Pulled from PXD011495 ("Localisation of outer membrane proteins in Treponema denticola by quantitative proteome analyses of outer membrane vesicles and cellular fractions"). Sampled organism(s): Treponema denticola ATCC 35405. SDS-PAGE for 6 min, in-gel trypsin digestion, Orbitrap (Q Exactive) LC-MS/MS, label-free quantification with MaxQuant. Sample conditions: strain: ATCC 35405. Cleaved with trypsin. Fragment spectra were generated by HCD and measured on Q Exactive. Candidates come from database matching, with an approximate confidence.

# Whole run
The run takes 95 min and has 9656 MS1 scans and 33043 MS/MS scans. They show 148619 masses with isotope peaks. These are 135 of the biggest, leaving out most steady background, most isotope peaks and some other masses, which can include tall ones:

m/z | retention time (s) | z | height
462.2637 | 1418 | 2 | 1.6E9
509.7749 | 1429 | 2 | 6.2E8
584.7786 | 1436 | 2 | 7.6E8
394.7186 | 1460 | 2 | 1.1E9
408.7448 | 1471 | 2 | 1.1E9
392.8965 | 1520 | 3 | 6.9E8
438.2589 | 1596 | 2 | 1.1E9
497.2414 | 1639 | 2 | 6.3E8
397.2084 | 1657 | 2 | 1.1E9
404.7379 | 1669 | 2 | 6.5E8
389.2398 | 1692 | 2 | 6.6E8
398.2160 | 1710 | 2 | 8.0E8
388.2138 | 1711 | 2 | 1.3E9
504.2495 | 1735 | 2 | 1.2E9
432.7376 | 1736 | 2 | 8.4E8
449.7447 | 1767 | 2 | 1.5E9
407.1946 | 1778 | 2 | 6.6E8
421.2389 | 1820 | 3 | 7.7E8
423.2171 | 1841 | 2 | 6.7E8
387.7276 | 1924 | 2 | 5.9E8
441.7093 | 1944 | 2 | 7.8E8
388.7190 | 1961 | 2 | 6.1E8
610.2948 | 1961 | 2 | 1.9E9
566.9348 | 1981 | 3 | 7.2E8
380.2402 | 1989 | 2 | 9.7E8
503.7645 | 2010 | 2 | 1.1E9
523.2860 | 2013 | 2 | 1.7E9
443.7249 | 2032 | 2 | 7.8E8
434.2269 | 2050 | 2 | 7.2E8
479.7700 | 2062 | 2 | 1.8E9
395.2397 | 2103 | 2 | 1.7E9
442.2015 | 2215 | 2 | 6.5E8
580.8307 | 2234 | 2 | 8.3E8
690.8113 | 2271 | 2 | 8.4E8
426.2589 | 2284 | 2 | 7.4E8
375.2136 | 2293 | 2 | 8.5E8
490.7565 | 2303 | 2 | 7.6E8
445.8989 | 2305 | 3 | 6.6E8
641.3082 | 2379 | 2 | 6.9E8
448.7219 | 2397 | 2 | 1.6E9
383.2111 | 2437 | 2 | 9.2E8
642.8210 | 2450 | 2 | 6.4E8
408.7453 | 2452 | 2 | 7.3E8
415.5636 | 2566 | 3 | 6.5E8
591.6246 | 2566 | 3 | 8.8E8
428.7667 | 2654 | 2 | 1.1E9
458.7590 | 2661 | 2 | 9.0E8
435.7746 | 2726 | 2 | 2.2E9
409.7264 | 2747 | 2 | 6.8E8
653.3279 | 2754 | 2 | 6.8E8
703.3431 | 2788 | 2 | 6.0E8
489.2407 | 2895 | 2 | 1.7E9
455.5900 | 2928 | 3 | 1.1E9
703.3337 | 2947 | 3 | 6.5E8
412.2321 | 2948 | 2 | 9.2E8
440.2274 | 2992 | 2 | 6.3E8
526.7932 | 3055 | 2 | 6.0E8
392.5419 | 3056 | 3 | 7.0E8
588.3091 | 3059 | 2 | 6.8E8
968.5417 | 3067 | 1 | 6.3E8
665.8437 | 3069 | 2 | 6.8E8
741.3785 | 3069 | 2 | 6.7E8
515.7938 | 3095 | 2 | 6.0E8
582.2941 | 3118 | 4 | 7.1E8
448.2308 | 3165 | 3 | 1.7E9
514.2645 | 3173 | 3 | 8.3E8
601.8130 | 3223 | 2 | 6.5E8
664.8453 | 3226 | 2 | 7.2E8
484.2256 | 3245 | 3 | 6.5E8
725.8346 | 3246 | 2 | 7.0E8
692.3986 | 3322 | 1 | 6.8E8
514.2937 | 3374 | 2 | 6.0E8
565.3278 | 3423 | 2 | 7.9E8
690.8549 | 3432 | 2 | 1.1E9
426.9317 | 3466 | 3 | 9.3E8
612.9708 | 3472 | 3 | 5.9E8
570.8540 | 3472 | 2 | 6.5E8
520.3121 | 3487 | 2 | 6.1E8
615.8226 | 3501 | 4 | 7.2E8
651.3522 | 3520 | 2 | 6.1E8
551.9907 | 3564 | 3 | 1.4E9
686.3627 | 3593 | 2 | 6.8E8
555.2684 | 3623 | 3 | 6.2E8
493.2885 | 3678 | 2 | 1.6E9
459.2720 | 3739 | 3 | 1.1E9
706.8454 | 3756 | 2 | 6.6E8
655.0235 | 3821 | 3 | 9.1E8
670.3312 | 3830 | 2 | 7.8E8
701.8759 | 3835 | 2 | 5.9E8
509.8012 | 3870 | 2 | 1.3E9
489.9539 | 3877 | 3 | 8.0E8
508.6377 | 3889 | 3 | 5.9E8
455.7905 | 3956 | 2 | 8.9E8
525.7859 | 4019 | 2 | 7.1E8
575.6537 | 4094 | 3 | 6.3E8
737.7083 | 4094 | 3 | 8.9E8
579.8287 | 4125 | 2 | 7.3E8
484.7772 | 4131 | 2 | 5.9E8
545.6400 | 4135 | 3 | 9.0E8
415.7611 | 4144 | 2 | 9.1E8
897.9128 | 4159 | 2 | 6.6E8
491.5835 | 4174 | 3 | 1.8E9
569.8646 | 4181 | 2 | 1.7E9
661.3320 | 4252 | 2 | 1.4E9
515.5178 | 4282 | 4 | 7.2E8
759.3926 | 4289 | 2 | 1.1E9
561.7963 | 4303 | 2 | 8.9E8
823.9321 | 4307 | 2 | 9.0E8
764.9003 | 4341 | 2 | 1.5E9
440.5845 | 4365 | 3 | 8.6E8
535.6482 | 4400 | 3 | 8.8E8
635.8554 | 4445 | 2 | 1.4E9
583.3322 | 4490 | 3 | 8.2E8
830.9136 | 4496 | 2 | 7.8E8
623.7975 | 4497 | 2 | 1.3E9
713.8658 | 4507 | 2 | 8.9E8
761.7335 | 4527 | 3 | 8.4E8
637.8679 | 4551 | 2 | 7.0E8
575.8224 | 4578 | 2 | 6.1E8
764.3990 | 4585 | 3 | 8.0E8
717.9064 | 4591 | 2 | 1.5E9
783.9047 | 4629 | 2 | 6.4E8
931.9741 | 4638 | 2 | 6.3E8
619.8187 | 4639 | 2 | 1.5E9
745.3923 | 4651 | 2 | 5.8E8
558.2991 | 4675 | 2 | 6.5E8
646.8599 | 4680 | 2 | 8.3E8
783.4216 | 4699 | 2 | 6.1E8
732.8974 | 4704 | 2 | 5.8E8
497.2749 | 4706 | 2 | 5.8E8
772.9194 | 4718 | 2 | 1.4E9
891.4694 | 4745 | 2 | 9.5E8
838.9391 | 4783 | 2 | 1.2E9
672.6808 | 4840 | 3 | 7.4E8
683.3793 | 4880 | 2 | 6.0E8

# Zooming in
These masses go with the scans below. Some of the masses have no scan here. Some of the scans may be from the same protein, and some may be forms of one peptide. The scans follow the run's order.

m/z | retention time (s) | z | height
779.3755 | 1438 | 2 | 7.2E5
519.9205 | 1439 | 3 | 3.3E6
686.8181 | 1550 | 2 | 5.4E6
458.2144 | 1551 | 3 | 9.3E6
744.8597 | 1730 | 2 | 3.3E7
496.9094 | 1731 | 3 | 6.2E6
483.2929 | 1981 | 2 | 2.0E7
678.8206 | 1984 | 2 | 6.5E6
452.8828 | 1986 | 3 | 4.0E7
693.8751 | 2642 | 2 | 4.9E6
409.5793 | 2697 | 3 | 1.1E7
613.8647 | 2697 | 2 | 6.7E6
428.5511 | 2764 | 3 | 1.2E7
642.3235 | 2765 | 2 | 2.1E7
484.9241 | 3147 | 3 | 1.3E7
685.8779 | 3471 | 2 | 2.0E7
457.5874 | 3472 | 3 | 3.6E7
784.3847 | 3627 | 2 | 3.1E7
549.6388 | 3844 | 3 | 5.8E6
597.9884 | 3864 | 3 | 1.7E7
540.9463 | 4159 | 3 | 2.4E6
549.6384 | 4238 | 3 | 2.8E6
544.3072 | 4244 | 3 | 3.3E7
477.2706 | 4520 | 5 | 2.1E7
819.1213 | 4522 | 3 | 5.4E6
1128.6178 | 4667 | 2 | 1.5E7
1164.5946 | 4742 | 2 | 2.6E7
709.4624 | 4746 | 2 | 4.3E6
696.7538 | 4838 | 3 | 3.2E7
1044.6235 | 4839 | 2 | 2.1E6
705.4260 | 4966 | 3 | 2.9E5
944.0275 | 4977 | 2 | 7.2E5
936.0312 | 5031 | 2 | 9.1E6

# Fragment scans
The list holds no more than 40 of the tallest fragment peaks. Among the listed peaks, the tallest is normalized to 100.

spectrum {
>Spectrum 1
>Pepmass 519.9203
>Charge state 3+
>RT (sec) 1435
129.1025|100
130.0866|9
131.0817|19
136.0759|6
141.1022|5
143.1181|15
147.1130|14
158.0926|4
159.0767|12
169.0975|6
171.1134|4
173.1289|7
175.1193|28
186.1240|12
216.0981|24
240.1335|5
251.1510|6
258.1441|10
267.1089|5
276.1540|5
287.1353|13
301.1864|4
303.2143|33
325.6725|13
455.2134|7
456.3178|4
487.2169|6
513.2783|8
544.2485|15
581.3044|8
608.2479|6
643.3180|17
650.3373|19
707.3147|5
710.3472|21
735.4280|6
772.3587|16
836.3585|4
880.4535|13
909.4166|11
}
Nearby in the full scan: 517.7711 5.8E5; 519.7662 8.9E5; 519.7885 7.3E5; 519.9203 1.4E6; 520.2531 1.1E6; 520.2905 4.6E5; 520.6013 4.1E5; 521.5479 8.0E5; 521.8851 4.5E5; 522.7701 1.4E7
Peak labels:
158.0926	y1-NH3+
169.0975	b2-NH3+
175.1193	y1+
186.1240	b2+
267.1089	y4-H2O++
455.2134	y8-CH4SO++
487.2169	y8++
544.2485	y5-CH4SO+
608.2479	y5+
643.3180	y6-CH4SO+
707.3147	y6+
772.3587	y7-CH4SO+
836.3585	y7+
909.4166	y8-CH4SO+
Peptide candidates:
1. GKTNALHEVGM[Oxidation]NDR 0.90
Source protein: Bifunctional protein FolD (folD, Q73RS2)

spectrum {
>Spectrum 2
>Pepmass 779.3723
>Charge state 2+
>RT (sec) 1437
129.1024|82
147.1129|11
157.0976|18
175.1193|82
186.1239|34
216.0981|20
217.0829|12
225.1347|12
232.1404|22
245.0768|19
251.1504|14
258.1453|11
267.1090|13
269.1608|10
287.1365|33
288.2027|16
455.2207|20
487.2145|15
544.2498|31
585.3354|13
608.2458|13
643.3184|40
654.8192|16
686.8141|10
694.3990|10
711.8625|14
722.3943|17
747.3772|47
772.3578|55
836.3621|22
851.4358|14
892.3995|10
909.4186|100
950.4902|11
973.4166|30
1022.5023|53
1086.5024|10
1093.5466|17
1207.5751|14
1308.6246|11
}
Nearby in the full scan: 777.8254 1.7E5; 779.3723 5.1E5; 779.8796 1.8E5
Same neutral mass as scan 1, in a different charge state and at about the same time. Recurring here: scan 1's b2+, y1+, y5+, y7+ and y8++.
Peak labels:
175.1193	y1+
186.1239	b2+
269.1608	b3-H2O+
287.1365	internal-TNA
455.2207	b5-NH3+
487.2145	y8++
544.2498	y5-CH4SO+
585.3354	b6+
608.2458	y5+
643.3184	y6-CH4SO+
654.8192	y12-CH4SO++
686.8141	y12++
694.3990	a7+
722.3943	b7+
747.3772	precursor-CH4SO++
772.3578	y7-CH4SO+
836.3621	y7+
851.4358	b8+
909.4186	y8-CH4SO+
973.4166	y8+
1022.5023	y9-CH4SO+
1086.5024	y9+
1093.5466	y10-CH4SO+
1207.5751	y11-CH4SO+
1308.6246	y12-CH4SO+
Peptide candidates:
1. GKTNALHEVGM[Oxidation]NDR 0.90
Source protein: Bifunctional protein FolD (folD, Q73RS2)

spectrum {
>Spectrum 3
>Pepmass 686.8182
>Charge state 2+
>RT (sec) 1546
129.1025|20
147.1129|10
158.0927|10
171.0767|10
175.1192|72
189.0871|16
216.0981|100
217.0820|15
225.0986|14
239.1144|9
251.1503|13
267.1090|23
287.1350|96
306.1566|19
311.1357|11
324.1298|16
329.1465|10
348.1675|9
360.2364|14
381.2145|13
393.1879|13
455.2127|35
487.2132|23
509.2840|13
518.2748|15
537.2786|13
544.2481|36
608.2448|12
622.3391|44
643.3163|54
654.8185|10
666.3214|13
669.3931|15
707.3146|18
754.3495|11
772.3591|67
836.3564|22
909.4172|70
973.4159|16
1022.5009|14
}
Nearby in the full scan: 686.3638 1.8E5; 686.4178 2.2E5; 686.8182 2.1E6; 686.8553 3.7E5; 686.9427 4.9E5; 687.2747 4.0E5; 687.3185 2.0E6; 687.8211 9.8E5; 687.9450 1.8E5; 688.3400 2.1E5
Against scan 2, this peptide measures about 185.11 Da lighter. Shared peaks include that scan's y1+, y5+, y7+, y8+ and y8++. Moved by the same mass: scan 2's b7+ to 537.2786 (b5+ here), b8+ to 666.3214 (b6+ here).
Peak labels:
158.0927	y1-NH3+
175.1192	y1+
216.0981	b2+
287.1350	b3+
455.2127	y8-CH4SO++
487.2132	y8++
509.2840	a5+
537.2786	b5+
544.2481	y5-CH4SO+
608.2448	y5+
643.3163	y6-CH4SO+
654.8185	precursor-CH4SO++
666.3214	b6+
707.3146	y6+
772.3591	y7-CH4SO+
836.3564	y7+
909.4172	y8-CH4SO+
973.4159	y8+
1022.5009	y9-CH4SO+
Peptide candidates:
1. TNALHEVGM[Oxidation]NDR 0.99
Source protein: Bifunctional protein FolD (folD, Q73RS2)

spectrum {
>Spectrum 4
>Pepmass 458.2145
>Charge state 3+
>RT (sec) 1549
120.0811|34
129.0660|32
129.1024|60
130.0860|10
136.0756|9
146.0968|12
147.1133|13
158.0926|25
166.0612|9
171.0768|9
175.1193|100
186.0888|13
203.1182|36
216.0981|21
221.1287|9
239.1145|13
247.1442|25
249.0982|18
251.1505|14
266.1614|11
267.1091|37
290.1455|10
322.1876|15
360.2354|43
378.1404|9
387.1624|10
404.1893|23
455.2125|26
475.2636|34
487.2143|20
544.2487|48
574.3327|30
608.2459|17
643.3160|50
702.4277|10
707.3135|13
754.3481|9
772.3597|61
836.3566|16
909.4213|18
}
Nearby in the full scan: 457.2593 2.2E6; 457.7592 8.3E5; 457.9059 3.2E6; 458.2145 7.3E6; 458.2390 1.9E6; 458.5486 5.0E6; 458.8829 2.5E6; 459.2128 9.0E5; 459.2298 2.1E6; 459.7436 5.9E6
The same neutral mass as scan 3, at another charge and at about the same time. The peaks in common include scan 3's b2+, y1+, y5+, y6+, y7+ and y8++.
Peak labels:
158.0926	y1-NH3+
175.1193	y1+
216.0981	b2+
267.1091	y4-H2O++
290.1455	y2+
322.1876	internal-ALH
387.1624	y3-NH3+
404.1893	y3+
455.2125	y8-CH4SO++
487.2143	y8++
544.2487	y5-CH4SO+
608.2459	y5+
643.3160	y6-CH4SO+
707.3135	y6+
772.3597	y7-CH4SO+
836.3566	y7+
909.4213	y8-CH4SO+
Peptide candidates:
1. TNALHEVGM[Oxidation]NDR 0.99
Source protein: Bifunctional protein FolD (folD, Q73RS2)

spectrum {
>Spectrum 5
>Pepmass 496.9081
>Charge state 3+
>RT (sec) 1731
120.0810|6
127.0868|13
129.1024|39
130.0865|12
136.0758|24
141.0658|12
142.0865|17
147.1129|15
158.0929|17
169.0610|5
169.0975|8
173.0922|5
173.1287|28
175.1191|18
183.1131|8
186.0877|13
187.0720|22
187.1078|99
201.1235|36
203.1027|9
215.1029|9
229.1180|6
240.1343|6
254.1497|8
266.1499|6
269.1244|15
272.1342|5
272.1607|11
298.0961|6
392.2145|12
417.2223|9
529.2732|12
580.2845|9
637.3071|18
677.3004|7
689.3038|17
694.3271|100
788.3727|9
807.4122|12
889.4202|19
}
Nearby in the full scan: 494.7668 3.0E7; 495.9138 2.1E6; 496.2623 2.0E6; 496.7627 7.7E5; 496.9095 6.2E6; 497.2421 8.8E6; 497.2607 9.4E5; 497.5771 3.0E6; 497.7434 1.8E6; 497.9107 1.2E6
Peak labels:
129.1024	y1-H2O+
130.0865	y1-NH3+
147.1129	y1+
187.1078	a2+
215.1029	b2+
254.1497	internal-ATV-H2O
272.1607	internal-ATV
392.2145	y4+
529.2732	y5+
689.3038	y6+
788.3727	y7+
889.4202	y8+
Peptide candidates:
1. DVNATVTVC[Carbamidomethyl]HSGTK 0.99
Source protein: Bifunctional protein FolD (folD, Q73RS2)

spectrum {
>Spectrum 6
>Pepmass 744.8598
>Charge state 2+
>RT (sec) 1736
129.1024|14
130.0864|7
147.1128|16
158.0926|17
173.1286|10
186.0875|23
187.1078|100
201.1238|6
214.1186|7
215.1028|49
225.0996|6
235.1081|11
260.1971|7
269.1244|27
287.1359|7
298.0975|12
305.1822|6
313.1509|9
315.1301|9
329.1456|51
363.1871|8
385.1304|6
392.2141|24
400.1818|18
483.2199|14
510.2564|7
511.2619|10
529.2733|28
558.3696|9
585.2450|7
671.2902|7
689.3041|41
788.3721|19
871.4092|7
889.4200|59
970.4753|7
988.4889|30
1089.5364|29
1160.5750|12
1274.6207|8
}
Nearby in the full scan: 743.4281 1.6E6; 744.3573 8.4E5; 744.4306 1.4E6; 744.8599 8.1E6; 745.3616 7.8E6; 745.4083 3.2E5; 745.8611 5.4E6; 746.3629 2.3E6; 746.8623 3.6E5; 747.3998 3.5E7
The same neutral mass as scan 5, at another charge and at about the same time. Shared peaks include scan 5's b2+, y1+, y4+, y5+, y6+, y7+ and y8+.
Peak labels:
129.1024	y1-H2O+
130.0864	y1-NH3+
147.1128	y1+
158.0926	internal-NA-CO
173.1286	internal-TV-CO
186.0875	internal-NA
187.1078	a2+
201.1238	internal-TV
214.1186	internal-VN
215.1028	b2+
225.0996	internal-HS
269.1244	internal-NAT-H2O
287.1359	internal-NAT
298.0975	internal-C[Carbamidomethyl]H
305.1822	y3+
329.1456	b3+
385.1304	internal-C[Carbamidomethyl]HS
392.2141	y4+
400.1818	b4+
483.2199	b5-H2O+
511.2619	y5-H2O+
529.2733	y5+
671.2902	y6-H2O+
689.3041	y6+
788.3721	y7+
871.4092	y8-H2O+
889.4200	y8+
970.4753	y9-H2O+
988.4889	y9+
1089.5364	y10+
1160.5750	y11+
1274.6207	y12+
Peptide candidates:
1. DVNATVTVC[Carbamidomethyl]HSGTK 0.99
Source protein: Bifunctional protein FolD (folD, Q73RS2)

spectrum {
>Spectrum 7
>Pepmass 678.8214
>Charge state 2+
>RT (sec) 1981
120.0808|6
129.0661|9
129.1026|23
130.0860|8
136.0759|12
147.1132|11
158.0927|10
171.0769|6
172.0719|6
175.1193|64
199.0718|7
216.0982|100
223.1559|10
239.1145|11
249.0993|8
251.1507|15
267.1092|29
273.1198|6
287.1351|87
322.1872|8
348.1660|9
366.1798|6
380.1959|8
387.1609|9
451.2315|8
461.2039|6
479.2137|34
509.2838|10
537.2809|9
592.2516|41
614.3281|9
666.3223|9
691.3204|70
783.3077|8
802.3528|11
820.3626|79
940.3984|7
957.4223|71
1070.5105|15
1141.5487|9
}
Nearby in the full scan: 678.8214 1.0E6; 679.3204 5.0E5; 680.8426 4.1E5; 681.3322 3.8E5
Relative to scan 4, this peptide measures about 15.99 Da lighter. The peaks in common include scan 4's b2+ and y1+. Moved by the same mass, divided by the ion's charge: scan 4's y5+ to 592.2516, y6+ to 691.3204, y7+ to 820.3626, y8++ to 479.2137.
Peak labels:
158.0927	y1-NH3+
175.1193	y1+
199.0718	b2-NH3+
216.0982	b2+
223.1559	internal-LH-CO
239.1145	internal-HE-CO
249.0993	internal-HE-H2O
251.1507	internal-LH
267.1092	internal-HE
273.1198	y2-NH3+
287.1351	b3+
322.1872	internal-ALH
348.1660	internal-HEV-H2O
366.1798	internal-HEV
380.1959	internal-LHE
387.1609	y3-NH3+
451.2315	internal-ALHE
479.2137	y8++
509.2838	a5+
537.2809	b5+
592.2516	y5+
666.3223	b6+
691.3204	y6+
802.3528	y7-H2O+
820.3626	y7+
940.3984	y8-NH3+
957.4223	y8+
1070.5105	y9+
1141.5487	y10+
Peptide candidates:
1. TNALHEVGMNDR 0.99
Source protein: Bifunctional protein FolD (folD, Q73RS2)

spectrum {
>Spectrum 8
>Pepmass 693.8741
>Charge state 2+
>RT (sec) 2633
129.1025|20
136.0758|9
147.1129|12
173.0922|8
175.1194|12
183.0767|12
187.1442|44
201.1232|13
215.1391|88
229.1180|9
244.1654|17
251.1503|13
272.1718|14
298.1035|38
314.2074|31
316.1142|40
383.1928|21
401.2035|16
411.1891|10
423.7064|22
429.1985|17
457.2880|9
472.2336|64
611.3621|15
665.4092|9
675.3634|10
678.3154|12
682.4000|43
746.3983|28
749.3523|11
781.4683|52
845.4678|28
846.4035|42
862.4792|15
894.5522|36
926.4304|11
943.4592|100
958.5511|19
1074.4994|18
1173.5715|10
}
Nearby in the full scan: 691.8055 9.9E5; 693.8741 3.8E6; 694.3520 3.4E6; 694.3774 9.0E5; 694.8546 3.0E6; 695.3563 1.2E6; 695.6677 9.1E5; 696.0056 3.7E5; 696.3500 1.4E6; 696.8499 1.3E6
Peak labels:
173.0922	a2+
175.1194	y1+
183.0767	b2-H2O+
272.1718	y2+
298.1035	b3-H2O+
316.1142	b3+
401.2035	a4+
411.1891	b4-H2O+
429.1985	b4+
457.2880	y4+
611.3621	y6-CH4SO+
675.3634	y6+
682.4000	y7-CH4SO+
746.3983	y7+
781.4683	y8-CH4SO+
845.4678	y8+
894.5522	y9-CH4SO+
958.5511	y9+
Peptide candidates:
1. EADILVAAM[Oxidation]GKPR 0.99
Source protein: Bifunctional protein FolD (folD, Q73RS2)
Probably co-isolated: TLVMPPASSNGTGR, charge 2, m/z 694.35; its peaks: b2+ 215.1391, b3+ 314.2074, y7+ 678.3154, y8+ 749.3523, y9+ 846.4035, y10+ 943.4592, y11+ 1074.4994, y12+ 1173.5715

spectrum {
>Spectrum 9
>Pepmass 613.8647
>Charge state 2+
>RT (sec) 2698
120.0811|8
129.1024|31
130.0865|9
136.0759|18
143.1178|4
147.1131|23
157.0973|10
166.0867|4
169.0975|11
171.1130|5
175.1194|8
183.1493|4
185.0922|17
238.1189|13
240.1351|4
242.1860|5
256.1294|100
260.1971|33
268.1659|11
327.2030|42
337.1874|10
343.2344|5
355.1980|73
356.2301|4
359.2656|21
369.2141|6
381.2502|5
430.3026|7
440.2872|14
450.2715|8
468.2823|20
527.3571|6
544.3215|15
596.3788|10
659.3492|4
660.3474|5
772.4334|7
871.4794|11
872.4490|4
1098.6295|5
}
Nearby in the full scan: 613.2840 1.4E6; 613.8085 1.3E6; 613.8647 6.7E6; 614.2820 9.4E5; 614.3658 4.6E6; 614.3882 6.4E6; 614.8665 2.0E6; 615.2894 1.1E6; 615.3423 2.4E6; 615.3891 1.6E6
Peak labels: nothing assigned
Peptide candidates: none found

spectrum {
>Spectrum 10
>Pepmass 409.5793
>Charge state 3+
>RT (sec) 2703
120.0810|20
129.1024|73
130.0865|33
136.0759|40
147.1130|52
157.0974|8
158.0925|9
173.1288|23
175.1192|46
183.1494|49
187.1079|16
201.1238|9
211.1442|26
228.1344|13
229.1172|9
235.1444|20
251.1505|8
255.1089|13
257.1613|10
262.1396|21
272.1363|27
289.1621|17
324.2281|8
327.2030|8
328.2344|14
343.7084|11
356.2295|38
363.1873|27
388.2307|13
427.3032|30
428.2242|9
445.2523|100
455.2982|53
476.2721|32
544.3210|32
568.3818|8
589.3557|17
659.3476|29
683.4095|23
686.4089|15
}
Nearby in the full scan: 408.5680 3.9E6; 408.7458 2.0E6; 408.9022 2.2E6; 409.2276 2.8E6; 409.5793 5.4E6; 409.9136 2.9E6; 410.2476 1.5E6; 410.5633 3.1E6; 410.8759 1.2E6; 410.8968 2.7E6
Peak labels:
120.0810	b3-H2O++
129.1024	internal-VG-CO
157.0974	internal-VG
158.0925	y1-NH3+
175.1192	y1+
201.1238	internal-ID-CO
228.1344	internal-GAV
229.1172	internal-ID
257.1613	b3+
272.1363	y2-NH3+
289.1621	y2+
327.2030	internal-GAVV
328.2344	a4+
356.2295	b4+
388.2307	y3+
427.3032	a5+
428.2242	y4-NH3+
445.2523	y4+
455.2982	b5+
544.3210	y5+
568.3818	b6+
659.3476	y6+
683.4095	b7+
Peptide candidates:
1. KGAVVIDVGVNR 0.99
Source protein: Bifunctional protein FolD (folD, Q73RS2)

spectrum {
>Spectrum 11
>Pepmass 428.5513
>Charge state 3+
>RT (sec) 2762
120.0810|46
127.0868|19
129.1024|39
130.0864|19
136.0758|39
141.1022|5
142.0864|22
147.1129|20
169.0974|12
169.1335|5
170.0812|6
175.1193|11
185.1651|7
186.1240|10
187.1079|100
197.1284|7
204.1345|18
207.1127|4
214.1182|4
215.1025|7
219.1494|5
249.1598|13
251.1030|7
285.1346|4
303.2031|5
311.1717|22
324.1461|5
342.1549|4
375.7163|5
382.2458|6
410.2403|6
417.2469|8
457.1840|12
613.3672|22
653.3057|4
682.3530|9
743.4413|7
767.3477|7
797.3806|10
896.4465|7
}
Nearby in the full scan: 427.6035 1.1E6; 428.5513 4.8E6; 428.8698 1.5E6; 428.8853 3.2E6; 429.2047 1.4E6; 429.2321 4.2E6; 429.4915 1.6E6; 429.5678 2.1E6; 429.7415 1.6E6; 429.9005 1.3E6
Peak labels:
120.0810	imm. F
129.1024	y1-H2O+
130.0864	y1-NH3+
147.1129	y1+
169.1335	internal-PV-CO
186.1240	y2-H2O+
187.1079	a2+
197.1284	internal-PV
204.1345	y2+
214.1182	internal-VN
215.1025	b2+
285.1346	internal-FH
303.2031	y3+
311.1717	internal-PVN
342.1549	internal-GFH
375.7163	y7++
410.2403	internal-PVNV
417.2469	y4+
457.1840	internal-DGFH
613.3672	y6+
Peptide candidates:
1. DVDGFHPVNVGK 0.99
Source protein: Bifunctional protein FolD (folD, Q73RS2)

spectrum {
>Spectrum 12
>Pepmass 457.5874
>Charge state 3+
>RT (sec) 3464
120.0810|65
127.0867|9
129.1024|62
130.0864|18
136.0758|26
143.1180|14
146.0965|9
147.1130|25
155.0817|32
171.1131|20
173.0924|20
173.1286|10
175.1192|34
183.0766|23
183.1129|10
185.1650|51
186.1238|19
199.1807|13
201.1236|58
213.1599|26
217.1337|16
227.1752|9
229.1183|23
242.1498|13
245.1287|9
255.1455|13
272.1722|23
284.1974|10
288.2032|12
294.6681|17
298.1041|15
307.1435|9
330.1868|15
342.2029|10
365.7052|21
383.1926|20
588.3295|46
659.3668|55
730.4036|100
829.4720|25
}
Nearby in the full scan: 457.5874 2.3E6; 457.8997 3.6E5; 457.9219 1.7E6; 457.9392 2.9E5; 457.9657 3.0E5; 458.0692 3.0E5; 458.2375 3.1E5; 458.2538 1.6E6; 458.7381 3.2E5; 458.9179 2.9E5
Compared with scan 8, the neutral mass is about 15.99 Da lighter. The peaks in common include that scan's y1+ and y2+. Moved by the same mass: scan 8's y6+ to 659.3668, y7+ to 730.4036, y8+ to 829.4720.
Peak labels:
143.1180	internal-VA-CO
171.1131	internal-VA
173.0924	a2+
175.1192	y1+
183.0766	b2-H2O+
185.1650	internal-LV-CO
186.1238	internal-GK
199.1807	internal-IL-CO
201.1236	internal-DI-CO
213.1599	internal-LV
227.1752	internal-IL
229.1183	internal-DI
242.1498	internal-VAA
255.1455	y2-NH3+
272.1722	y2+
284.1974	internal-LVA
294.6681	y5++
298.1041	b3-H2O+
330.1868	y6++
342.2029	internal-DIL
365.7052	y7++
588.3295	y5+
659.3668	y6+
730.4036	y7+
829.4720	y8+
Peptide candidates:
1. EADILVAAMGKPR 0.99
Source protein: Bifunctional protein FolD (folD, Q73RS2)

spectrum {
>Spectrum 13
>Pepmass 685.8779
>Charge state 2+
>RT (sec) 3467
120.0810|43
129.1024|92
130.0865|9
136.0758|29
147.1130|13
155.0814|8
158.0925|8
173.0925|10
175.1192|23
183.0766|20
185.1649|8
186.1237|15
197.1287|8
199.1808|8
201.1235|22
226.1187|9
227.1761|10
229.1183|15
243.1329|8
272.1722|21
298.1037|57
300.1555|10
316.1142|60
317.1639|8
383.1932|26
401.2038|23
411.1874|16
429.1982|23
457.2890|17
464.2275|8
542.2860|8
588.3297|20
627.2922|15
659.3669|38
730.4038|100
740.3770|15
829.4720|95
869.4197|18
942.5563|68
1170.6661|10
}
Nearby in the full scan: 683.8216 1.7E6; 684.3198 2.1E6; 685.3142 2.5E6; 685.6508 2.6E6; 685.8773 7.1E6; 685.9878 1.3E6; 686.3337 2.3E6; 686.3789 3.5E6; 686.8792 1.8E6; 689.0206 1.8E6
Same neutral mass as scan 12, in a different charge state and at about the same time. Shared peaks include that scan's y1+, y2+, y5+, y6+, y7+ and y8+.
Peak labels:
158.0925	y1-NH3+
173.0925	a2+
175.1192	y1+
183.0766	b2-H2O+
186.1237	internal-GK
199.1808	internal-IL-CO
201.1235	internal-DI-CO
227.1761	internal-IL
229.1183	internal-DI
272.1722	y2+
298.1037	b3-H2O+
300.1555	internal-ADI
316.1142	b3+
317.1639	internal-MGK
401.2038	a4+
411.1874	b4-H2O+
429.1982	b4+
457.2890	y4+
542.2860	b5+
588.3297	y5+
659.3669	y6+
730.4038	y7+
829.4720	y8+
942.5563	y9+
1170.6661	y11+
Peptide candidates:
1. EADILVAAMGKPR 0.99
Source protein: Bifunctional protein FolD (folD, Q73RS2)

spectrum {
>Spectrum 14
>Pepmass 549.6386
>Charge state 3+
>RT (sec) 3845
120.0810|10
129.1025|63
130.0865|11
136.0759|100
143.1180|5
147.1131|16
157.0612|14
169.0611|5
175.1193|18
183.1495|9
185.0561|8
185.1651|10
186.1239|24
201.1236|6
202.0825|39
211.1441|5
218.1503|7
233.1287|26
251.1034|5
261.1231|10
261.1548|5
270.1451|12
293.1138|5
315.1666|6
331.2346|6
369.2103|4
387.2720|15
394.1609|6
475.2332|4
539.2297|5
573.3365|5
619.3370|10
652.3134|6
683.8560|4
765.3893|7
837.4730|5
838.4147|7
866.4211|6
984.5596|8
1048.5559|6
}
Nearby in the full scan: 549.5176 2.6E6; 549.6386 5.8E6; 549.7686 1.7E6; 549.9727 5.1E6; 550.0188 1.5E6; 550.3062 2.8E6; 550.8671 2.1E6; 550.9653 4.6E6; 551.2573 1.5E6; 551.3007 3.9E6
Peak labels:
129.1025	y1-H2O+
130.0865	y1-NH3+
147.1131	y1+
185.0561	b2-NH3+
202.0825	b2+
261.1548	y2+
315.1666	b3+
475.2332	y4-CH4SO+
539.2297	y4+
652.3134	y5+
838.4147	y7+
984.5596	y9-CH4SO+
1048.5559	y9+
Peptide candidates:
1. SNIVGKPLSVLM[Oxidation]MNK 0.55
2. SNIVGKPLSVLMM[Oxidation]NK 0.40
Source protein: Bifunctional protein FolD (folD, Q73RS2)

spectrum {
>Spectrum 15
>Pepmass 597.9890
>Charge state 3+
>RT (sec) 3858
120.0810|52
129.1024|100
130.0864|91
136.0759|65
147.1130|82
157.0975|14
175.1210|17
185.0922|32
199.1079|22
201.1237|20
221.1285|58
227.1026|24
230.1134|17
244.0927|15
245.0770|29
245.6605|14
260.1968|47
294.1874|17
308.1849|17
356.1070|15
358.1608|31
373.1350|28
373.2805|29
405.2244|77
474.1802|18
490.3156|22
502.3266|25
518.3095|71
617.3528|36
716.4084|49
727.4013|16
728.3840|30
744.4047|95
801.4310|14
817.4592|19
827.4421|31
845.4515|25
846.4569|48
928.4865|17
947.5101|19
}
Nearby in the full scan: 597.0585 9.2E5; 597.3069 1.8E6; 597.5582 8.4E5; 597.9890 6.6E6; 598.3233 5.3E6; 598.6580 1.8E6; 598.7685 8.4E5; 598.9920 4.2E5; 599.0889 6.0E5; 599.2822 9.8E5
Peak labels:
120.0810	imm. F
129.1024	y1-H2O+
130.0864	y1-NH3+
147.1130	y1+
199.1079	internal-PE-CO
221.1285	a2+
227.1026	internal-PE
230.1134	internal-TQ
244.0927	internal-QD
245.0770	internal-DE
260.1968	y2+
308.1849	b5++
358.1608	internal-DEL
373.1350	internal-QDE
373.2805	y3+
405.2244	b3+
474.1802	internal-TQDE
490.3156	a4+
502.3266	y4+
518.3095	b4+
617.3528	y5+
716.4084	a6+
727.4013	y6-H2O+
728.3840	y6-NH3+
744.4047	b6+
817.4592	a7+
827.4421	b7-H2O+
845.4515	b7+
846.4569	y7+
928.4865	b8-H2O+
947.5101	y8+
Peptide candidates:
1. TFRLPETTTQDELLK 0.99
Source protein: Bifunctional protein FolD (folD, Q73RS2)

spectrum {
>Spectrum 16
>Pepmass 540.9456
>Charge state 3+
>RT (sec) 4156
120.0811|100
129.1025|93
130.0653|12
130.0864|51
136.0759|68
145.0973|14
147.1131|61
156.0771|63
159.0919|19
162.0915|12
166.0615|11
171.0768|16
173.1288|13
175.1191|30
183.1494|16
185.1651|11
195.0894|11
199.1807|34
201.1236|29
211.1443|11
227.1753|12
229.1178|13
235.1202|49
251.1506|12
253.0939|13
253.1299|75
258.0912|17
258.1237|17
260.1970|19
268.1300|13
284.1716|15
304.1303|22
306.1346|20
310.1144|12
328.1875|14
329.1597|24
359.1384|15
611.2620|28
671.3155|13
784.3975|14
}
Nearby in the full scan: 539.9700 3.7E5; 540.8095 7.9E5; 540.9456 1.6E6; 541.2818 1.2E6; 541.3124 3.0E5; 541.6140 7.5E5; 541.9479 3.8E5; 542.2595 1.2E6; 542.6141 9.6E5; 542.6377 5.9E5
Peak labels:
120.0811	imm. F
156.0771	y1+
199.1807	a2+
227.1753	b2+
235.1202	y2-H2O+
253.1299	y2+
306.1346	y5++
310.1144	internal-GHD
359.1384	internal-PC[Carbamidomethyl]T
611.2620	y5+
Peptide candidates:
1. LLLGHDTFIPC[Carbamidomethyl]TPH 0.70
Source protein: Bifunctional protein FolD (folD, Q73RS2), if the peptide is right

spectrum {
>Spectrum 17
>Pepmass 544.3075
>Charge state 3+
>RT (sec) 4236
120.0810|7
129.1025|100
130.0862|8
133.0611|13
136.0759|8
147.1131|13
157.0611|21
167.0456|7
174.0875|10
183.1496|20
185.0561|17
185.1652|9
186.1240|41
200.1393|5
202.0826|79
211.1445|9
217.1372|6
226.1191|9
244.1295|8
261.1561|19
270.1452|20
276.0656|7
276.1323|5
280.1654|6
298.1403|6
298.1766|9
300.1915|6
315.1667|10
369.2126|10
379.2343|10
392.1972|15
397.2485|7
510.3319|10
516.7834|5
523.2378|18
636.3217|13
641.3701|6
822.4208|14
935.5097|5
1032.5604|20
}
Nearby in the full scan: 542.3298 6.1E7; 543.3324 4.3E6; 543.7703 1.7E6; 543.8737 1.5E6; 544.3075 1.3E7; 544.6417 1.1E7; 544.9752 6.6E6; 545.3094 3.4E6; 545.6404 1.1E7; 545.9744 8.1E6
Peak labels:
129.1025	y1-H2O+
130.0862	y1-NH3+
147.1131	y1+
174.0875	a2+
183.1496	internal-PL-CO
185.0561	b2-NH3+
186.1240	internal-GK
202.0826	b2+
211.1445	internal-PL
244.1295	y2-NH3+
261.1561	y2+
280.1654	internal-PLS-H2O
298.1403	b3-NH3+
298.1766	internal-PLS
300.1915	internal-LSV
315.1667	b3+
392.1972	y3+
397.2485	internal-PLSV
510.3319	internal-PLSVL
516.7834	y9++
523.2378	y4+
636.3217	y5+
641.3701	internal-PLSVLM
822.4208	y7+
935.5097	y8+
1032.5604	y9+
Peptide candidates:
1. SNIVGKPLSVLMMNK 0.99
Source protein: Bifunctional protein FolD (folD, Q73RS2)

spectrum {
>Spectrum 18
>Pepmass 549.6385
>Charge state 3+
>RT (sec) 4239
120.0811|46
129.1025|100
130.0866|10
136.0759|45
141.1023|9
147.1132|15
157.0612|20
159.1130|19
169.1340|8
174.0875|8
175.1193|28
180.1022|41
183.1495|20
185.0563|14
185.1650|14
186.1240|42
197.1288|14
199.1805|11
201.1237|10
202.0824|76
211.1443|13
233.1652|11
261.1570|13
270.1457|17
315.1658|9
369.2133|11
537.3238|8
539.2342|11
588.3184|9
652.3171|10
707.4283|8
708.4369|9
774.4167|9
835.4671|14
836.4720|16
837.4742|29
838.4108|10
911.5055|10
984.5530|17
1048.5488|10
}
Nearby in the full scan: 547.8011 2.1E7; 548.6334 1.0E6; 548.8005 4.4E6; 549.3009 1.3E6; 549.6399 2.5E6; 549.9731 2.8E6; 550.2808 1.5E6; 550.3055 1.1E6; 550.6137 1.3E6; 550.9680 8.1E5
Relative to scan 17, this peptide measures about 15.99 Da heavier. The peaks in common include scan 17's b2+, b3+, y1+ and y2+. Moved by the same mass: that scan's y4+ to 539.2342, y5+ to 652.3171, y7+ to 838.4108, y9+ to 1048.5488.
Peak labels:
129.1025	y1-H2O+
130.0866	y1-NH3+
147.1132	y1+
174.0875	a2+
185.0563	b2-NH3+
202.0824	b2+
261.1570	y2+
315.1658	b3+
539.2342	y4+
588.3184	y5-CH4SO+
652.3171	y5+
774.4167	y7-CH4SO+
838.4108	y7+
984.5530	y9-CH4SO+
1048.5488	y9+
Peptide candidates:
1. SNIVGKPLSVLM[Oxidation]MNK 0.60
2. SNIVGKPLSVLMM[Oxidation]NK 0.40
Source protein: Bifunctional protein FolD (folD, Q73RS2)

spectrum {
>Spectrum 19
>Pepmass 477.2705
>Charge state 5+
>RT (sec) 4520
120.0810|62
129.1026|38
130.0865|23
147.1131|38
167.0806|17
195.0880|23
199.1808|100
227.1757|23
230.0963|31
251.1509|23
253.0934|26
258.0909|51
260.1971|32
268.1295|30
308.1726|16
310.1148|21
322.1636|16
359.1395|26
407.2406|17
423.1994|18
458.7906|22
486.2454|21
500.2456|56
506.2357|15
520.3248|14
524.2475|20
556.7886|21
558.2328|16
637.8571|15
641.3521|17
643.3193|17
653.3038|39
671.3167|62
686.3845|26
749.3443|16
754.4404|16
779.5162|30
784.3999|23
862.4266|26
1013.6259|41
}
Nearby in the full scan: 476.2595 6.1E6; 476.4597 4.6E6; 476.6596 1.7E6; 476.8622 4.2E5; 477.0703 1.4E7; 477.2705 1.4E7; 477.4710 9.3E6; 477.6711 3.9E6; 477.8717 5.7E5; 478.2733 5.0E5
Peak labels:
120.0810	imm. F
129.1026	y1-H2O+
130.0865	y1-NH3+
147.1131	y1+
199.1808	a2+
227.1757	b2+
260.1971	y2+
308.1726	internal-LGH
310.1148	internal-GHD
359.1395	internal-PC[Carbamidomethyl]T
407.2406	internal-HGVI
423.1994	internal-LGHD
458.7906	y8++
637.8571	y11++
641.3521	internal-PHGVIH
686.3845	y12++
779.5162	y7+
1013.6259	y9+
Peptide candidates:
1. LLLGHDTFIPC[Carbamidomethyl]TPHGVIHLLK isolated at M+1 0.90
Source protein: Bifunctional protein FolD (folD, Q73RS2)

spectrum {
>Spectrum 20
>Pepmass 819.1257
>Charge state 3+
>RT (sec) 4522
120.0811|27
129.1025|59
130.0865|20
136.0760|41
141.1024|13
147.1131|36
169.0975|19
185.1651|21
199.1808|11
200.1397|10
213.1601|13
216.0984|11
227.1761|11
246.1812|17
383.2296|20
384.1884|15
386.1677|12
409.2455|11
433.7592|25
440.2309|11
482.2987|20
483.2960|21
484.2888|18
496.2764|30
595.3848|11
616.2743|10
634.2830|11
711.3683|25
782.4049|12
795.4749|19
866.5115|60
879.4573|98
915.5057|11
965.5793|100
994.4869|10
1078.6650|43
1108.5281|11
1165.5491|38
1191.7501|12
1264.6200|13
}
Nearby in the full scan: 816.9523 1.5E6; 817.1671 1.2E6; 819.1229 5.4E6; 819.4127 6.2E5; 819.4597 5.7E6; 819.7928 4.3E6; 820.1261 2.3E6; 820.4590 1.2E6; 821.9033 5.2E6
Peak labels:
120.0811	b3-H2O++
129.1025	y1-H2O+
130.0865	y1-NH3+
136.0760	imm. Y
141.1024	internal-PA-CO
147.1131	y1+
169.0975	internal-PA
185.1651	internal-VI-CO
199.1808	internal-IL-CO
200.1397	b2+
213.1601	internal-VI
216.0984	internal-SQ
227.1761	internal-IL
246.1812	y2+
383.2296	internal-PTLA
384.1884	internal-PASQ
386.1677	internal-VGND
409.2455	y3+
433.7592	b9++
440.2309	y8++
482.2987	internal-PTLAV
483.2960	b10++
484.2888	b5+
496.2764	y4+
595.3848	internal-PTLAVI
634.2830	internal-PASQSY
711.3683	y6+
782.4049	y7+
795.4749	b8+
866.5115	b9+
879.4573	y8+
965.5793	b10+
994.4869	y9+
1078.6650	b11+
1108.5281	y10+
1165.5491	y11+
1191.7501	b12+
1264.6200	y12+
Peptide candidates:
1. AKGVQPTLAVILVGNDPASQSYVK 0.99
Source protein: Bifunctional protein FolD (folD, Q73RS2)

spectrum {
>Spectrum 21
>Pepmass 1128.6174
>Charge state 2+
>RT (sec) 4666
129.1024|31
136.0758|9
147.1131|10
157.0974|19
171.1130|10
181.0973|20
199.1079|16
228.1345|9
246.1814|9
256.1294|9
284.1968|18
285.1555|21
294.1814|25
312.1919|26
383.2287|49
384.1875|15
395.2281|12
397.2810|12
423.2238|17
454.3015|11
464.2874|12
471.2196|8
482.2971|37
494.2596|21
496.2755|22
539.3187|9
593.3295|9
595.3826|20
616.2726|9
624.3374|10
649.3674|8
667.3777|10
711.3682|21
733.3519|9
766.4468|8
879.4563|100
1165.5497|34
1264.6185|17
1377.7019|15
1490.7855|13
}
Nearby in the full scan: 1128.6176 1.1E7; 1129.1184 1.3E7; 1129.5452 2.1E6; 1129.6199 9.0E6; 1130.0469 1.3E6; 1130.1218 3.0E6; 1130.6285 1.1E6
Against scan 20, this peptide measures about 199.14 Da lighter. The peaks in common include that scan's y1+, y2+, y4+, y6+, y8+, y11+ and y12+. Moved by the same mass: scan 20's b5+ to 285.1555 (b3+ here), b9+ to 667.3777 (b7+ here), b10+ to 766.4468 (b8+ here).
Peak labels:
129.1024	a2+
136.0758	imm. Y
147.1131	y1+
157.0974	b2+
171.1130	internal-AV
181.0973	internal-PT-H2O
199.1079	internal-PT
228.1345	internal-VQ
246.1814	y2+
256.1294	internal-PAS
284.1968	internal-LAV
285.1555	b3+
294.1814	internal-PTL-H2O
312.1919	internal-PTL
383.2287	internal-PTLA
384.1875	internal-PASQ
397.2810	internal-LAVI
471.2196	internal-PASQS
482.2971	internal-PTLAV
496.2755	y4+
595.3826	internal-PTLAVI
624.3374	y5+
649.3674	b7-H2O+
667.3777	b7+
711.3682	y6+
766.4468	b8+
879.4563	y8+
1165.5497	y11+
1264.6185	y12+
1377.7019	y13+
1490.7855	y14+
Peptide candidates:
1. GVQPTLAVILVGNDPASQSYVK 0.99
Source protein: Bifunctional protein FolD (folD, Q73RS2)

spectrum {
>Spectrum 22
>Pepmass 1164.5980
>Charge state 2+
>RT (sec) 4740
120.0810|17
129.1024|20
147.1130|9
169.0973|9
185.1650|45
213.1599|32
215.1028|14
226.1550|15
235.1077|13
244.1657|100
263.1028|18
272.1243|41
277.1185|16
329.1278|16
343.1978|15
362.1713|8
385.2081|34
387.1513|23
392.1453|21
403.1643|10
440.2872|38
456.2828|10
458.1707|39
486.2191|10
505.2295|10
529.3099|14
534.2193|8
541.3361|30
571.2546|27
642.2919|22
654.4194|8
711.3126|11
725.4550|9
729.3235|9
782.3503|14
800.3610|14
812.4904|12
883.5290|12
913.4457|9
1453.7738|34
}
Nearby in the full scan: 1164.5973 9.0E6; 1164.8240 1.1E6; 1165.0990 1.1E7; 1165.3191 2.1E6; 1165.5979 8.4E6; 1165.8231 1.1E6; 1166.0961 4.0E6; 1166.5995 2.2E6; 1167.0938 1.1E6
Peak labels:
120.0810	imm. F
129.1024	y1-H2O+
147.1130	y1+
169.0973	internal-PA
185.1650	a2+
213.1599	b2+
215.1028	internal-DV
226.1550	y2-H2O+
235.1077	internal-DF-CO
244.1657	y2+
263.1028	internal-DF
272.1243	internal-VGD
277.1185	internal-FE
329.1278	internal-PAC[Carbamidomethyl]
343.1978	internal-IASA
362.1713	internal-VDF
385.2081	b4+
387.1513	internal-GDVD
392.1453	internal-DFE
403.1643	internal-C[Carbamidomethyl]EI
440.2872	y4+
458.1707	internal-EPAC[Carbamidomethyl]
541.3361	y5+
571.2546	internal-PAC[Carbamidomethyl]EI
642.2919	internal-PAC[Carbamidomethyl]EIA
654.4194	y6+
725.4550	y7+
812.4904	y8+
883.5290	y9+
1453.7738	y14+
Peptide candidates:
1. LVGDVDFEPAC[Carbamidomethyl]EIASAITPVPK 0.99
Source protein: Bifunctional protein FolD (folD, Q73RS2)

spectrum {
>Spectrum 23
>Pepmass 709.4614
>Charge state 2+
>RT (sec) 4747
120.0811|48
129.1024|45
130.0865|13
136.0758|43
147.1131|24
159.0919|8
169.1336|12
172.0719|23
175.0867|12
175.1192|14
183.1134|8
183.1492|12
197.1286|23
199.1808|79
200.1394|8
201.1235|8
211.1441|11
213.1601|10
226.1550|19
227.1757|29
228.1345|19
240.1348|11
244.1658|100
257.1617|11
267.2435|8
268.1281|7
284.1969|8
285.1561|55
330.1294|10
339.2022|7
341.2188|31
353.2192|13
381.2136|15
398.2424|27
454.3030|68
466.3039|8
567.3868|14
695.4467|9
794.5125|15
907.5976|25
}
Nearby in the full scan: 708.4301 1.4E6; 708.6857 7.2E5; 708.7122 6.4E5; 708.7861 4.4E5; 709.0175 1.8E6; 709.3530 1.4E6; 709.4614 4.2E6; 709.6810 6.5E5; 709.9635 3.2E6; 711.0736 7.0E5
Peak labels:
129.1024	y1-H2O+
130.0865	y1-NH3+
147.1131	y1+
172.0719	internal-NG
183.1492	internal-LP-CO
199.1808	a2+
200.1394	internal-IN-CO
211.1441	internal-LP
213.1601	internal-LV
226.1550	y2-H2O+
227.1757	b2+
228.1345	internal-IN
244.1658	y2+
284.1969	internal-GIL
285.1561	internal-ING
339.2022	internal-QLP
341.2188	b3+
381.2136	b4-NH3+
398.2424	b4+
454.3030	y4+
567.3868	y5+
695.4467	y6+
794.5125	y7+
907.5976	y8+
Peptide candidates:
1. LINGILVQLPLPK 0.99
Source protein: Bifunctional protein FolD (folD, Q73RS2)

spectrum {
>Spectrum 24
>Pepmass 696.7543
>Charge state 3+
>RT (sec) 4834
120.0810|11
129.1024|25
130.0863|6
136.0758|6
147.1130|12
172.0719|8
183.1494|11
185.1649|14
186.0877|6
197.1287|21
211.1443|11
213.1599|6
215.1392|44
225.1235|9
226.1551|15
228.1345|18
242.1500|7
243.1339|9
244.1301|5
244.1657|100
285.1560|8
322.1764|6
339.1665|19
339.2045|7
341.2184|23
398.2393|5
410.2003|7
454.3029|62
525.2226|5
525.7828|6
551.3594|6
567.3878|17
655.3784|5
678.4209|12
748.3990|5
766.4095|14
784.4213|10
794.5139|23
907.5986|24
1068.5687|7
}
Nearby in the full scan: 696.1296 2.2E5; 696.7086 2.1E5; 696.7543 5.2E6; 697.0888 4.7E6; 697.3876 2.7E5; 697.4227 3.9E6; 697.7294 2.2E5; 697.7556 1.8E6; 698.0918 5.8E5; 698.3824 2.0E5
Relative to scan 23, this peptide measures about 670.33 Da heavier. Shared peaks include scan 23's y1+, y2+, y4+, y5+, y7+ and y8+. Shifted by that mass: that scan's b4+ to 1068.5687 (b10+ here).
Peak labels:
129.1024	y1-H2O+
130.0863	y1-NH3+
147.1130	y1+
172.0719	internal-NG
183.1494	internal-LP-CO
185.1649	internal-LV-CO
186.0877	internal-NA
211.1443	internal-LP
213.1599	internal-LV
215.1392	a2+
225.1235	b2-H2O+
226.1551	y2-H2O+
228.1345	internal-LN
242.1500	internal-QL
243.1339	b2+
244.1301	internal-DK
244.1657	y2+
285.1560	internal-ING
339.1665	b3-H2O+
339.2045	internal-QLP
341.2184	internal-LIN
398.2393	internal-LING
410.2003	b4-H2O+
454.3029	y4+
525.7828	b10-H2O++
567.3878	y5+
678.4209	y6-NH3+
766.4095	b7-H2O+
784.4213	b7+
794.5139	y7+
907.5986	y8+
1068.5687	b10+
Peptide candidates:
1. ELNADKLINGILVQLPLPK 0.99
Source protein: Bifunctional protein FolD (folD, Q73RS2)

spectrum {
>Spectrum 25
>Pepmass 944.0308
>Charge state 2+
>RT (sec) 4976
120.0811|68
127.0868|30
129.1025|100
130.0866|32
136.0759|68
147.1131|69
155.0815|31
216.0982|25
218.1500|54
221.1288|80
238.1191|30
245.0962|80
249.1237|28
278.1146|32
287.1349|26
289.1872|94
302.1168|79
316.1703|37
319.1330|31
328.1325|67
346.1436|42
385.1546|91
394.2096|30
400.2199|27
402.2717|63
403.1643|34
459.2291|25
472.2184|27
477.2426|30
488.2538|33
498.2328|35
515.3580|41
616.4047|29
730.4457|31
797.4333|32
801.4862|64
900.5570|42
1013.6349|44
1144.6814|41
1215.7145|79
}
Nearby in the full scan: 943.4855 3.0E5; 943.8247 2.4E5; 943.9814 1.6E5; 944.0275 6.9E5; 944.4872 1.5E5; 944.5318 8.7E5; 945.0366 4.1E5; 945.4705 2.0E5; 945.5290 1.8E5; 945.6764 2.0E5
Peak labels:
127.0868	internal-GP-CO
129.1025	a2+
130.0866	y1-NH3+
147.1131	y1+
155.0815	internal-GP
216.0982	internal-NT
218.1500	y2+
245.0962	internal-PM[Oxidation]
287.1349	internal-ANT
289.1872	y3+
302.1168	internal-GPM[Oxidation]
316.1703	internal-IAM
328.1325	internal-PM[Oxidation]T-H2O
346.1436	internal-PM[Oxidation]T
394.2096	b5-CH4SO+
400.2199	internal-ANTL
402.2717	y4+
403.1643	internal-GPM[Oxidation]T
459.2291	internal-PM[Oxidation]TI
515.3580	y5+
616.4047	y6+
730.4457	y7+
801.4862	y8+
900.5570	y9+
1013.6349	y10+
1144.6814	y11+
1215.7145	y12+
Peptide candidates:
1. GVGPM[Oxidation]TIAMLVANTLIAAK 0.99
Source protein: Bifunctional protein FolD (folD, Q73RS2)

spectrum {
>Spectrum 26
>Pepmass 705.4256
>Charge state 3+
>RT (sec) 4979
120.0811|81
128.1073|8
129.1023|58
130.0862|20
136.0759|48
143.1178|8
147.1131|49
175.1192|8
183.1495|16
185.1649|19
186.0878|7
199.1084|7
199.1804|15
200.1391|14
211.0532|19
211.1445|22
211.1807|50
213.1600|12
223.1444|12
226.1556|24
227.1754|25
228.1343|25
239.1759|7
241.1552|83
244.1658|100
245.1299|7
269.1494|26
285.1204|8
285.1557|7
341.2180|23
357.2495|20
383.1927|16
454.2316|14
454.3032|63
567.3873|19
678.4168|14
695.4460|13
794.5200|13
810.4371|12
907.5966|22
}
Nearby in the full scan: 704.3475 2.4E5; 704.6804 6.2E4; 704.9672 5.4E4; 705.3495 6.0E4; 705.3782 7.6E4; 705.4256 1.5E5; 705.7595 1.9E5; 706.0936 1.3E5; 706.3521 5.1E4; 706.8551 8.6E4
Relative to scan 24, this peptide measures about 26.01 Da heavier. Recurring here: scan 24's y1+, y2+, y4+, y5+, y7+ and y8+. Moved by the same mass: that scan's b2+ to 269.1494, b7+ to 810.4371.
Peak labels:
129.1023	y1-H2O+
130.0862	y1-NH3+
147.1131	y1+
183.1495	internal-LP-CO
185.1649	internal-LV-CO
186.0878	internal-NA
199.1804	internal-LI-CO
200.1391	internal-LN-CO
211.1445	internal-LP
213.1600	internal-LV
226.1556	y2-H2O+
227.1754	internal-LI
228.1343	internal-LN
241.1552	a2+
244.1658	y2+
269.1494	b2+
285.1557	internal-ING
341.2180	internal-LIN
357.2495	y3+
383.1927	b3+
454.2316	b4+
454.3032	y4+
567.3873	y5+
678.4168	y6-NH3+
695.4460	y6+
794.5200	y7+
810.4371	b7+
907.5966	y8+
Peptide candidates:
1. [Delta:H(2)C(2)]-ELNADKLINGILVQLPLPK 0.90
Source protein: Bifunctional protein FolD (folD, Q73RS2)

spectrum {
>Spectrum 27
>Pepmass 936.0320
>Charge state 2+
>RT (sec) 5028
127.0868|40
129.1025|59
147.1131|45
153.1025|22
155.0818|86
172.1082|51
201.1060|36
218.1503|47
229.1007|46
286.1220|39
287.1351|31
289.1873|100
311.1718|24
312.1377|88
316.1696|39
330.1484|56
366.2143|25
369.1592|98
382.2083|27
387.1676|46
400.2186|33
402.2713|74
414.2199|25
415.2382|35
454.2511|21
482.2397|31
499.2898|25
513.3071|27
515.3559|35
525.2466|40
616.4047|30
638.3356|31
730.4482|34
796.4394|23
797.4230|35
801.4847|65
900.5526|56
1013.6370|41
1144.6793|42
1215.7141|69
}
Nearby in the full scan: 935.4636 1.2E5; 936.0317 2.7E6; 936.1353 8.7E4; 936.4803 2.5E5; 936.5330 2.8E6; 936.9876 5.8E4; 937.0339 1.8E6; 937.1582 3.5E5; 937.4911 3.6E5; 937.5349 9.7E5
Compared with scan 25, this peptide measures about 16.00 Da lighter. The peaks in common include scan 25's y5+, y6+, y7+, y8+, y9+, y10+, y11+ and y12+.
Peak labels:
127.0868	internal-GP-CO
129.1025	a2+
147.1131	y1+
155.0818	internal-GP
201.1060	internal-PM-CO
218.1503	y2+
229.1007	internal-PM
286.1220	internal-GPM
287.1351	internal-ANT
289.1873	y3+
311.1718	b4+
312.1377	internal-PMT-H2O
316.1696	internal-IAM
330.1484	internal-PMT
387.1676	internal-GPMT
400.2186	internal-ANTL
402.2713	y4+
415.2382	internal-AMLV
515.3559	y5+
525.2466	b6-H2O+
616.4047	y6+
638.3356	b7-H2O+
730.4482	y7+
801.4847	y8+
900.5526	y9+
1013.6370	y10+
1144.6793	y11+
1215.7141	y12+
Peptide candidates:
1. GVGPMTIAMLVANTLIAAK 0.99
Source protein: Bifunctional protein FolD (folD, Q73RS2)

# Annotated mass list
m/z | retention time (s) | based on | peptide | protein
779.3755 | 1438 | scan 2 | GKTNALHEVGM[Oxidation]NDR | folD
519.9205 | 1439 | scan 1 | GKTNALHEVGM[Oxidation]NDR | folD
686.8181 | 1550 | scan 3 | TNALHEVGM[Oxidation]NDR | folD
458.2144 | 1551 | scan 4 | TNALHEVGM[Oxidation]NDR | folD
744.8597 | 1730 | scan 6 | DVNATVTVC[Carbamidomethyl]HSGTK | folD
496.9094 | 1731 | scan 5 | DVNATVTVC[Carbamidomethyl]HSGTK | folD
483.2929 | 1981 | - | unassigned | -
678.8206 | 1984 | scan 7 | TNALHEVGMNDR | folD
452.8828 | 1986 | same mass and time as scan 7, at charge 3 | TNALHEVGMNDR | folD
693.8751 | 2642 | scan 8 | EADILVAAM[Oxidation]GKPR | folD
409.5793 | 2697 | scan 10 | KGAVVIDVGVNR | folD
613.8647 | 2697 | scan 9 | unassigned | -
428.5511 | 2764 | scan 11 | DVDGFHPVNVGK | folD
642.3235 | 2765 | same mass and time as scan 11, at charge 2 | DVDGFHPVNVGK | folD
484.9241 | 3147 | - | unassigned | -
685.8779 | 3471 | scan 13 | EADILVAAMGKPR | folD
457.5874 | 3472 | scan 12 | EADILVAAMGKPR | folD
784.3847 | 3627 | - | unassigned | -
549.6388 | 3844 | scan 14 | SNIVGKPLSVLM[Oxidation]MNK (site uncertain) | folD
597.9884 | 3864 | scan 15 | TFRLPETTTQDELLK | folD
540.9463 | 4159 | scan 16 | LLLGHDTFIPC[Carbamidomethyl]TPH (uncertain) | folD, if the peptide is right
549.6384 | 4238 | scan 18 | SNIVGKPLSVLM[Oxidation]MNK (site uncertain) | folD
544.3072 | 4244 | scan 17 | SNIVGKPLSVLMMNK | folD
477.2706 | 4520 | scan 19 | LLLGHDTFIPC[Carbamidomethyl]TPHGVIHLLK isolated at M+1 | folD
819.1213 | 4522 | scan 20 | AKGVQPTLAVILVGNDPASQSYVK | folD
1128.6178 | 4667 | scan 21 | GVQPTLAVILVGNDPASQSYVK | folD
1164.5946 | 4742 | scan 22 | LVGDVDFEPAC[Carbamidomethyl]EIASAITPVPK | folD
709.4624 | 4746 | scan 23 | LINGILVQLPLPK | folD
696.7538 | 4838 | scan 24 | ELNADKLINGILVQLPLPK | folD
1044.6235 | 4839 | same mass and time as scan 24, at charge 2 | ELNADKLINGILVQLPLPK | folD
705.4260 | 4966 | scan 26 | [Delta:H(2)C(2)]-ELNADKLINGILVQLPLPK | folD
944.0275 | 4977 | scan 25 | GVGPM[Oxidation]TIAMLVANTLIAAK | folD
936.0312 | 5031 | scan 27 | GVGPMTIAMLVANTLIAAK | folD

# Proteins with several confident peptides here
- Scans 1, 2, 3, 4, 5, 6, 7, 8, 10, 11, 12, 13, 14, 15, 17, 18, 19, 20, 21, 22, 23, 24, 25, 26 and 27: 15 peptides of Bifunctional protein FolD (folD, Q73RS2). These scans cover residues 28-80, 84-102, 118-150, 167-195, 203-215, 224-235 and 247-287 of its 293 residues. Scan 16 may belong here too.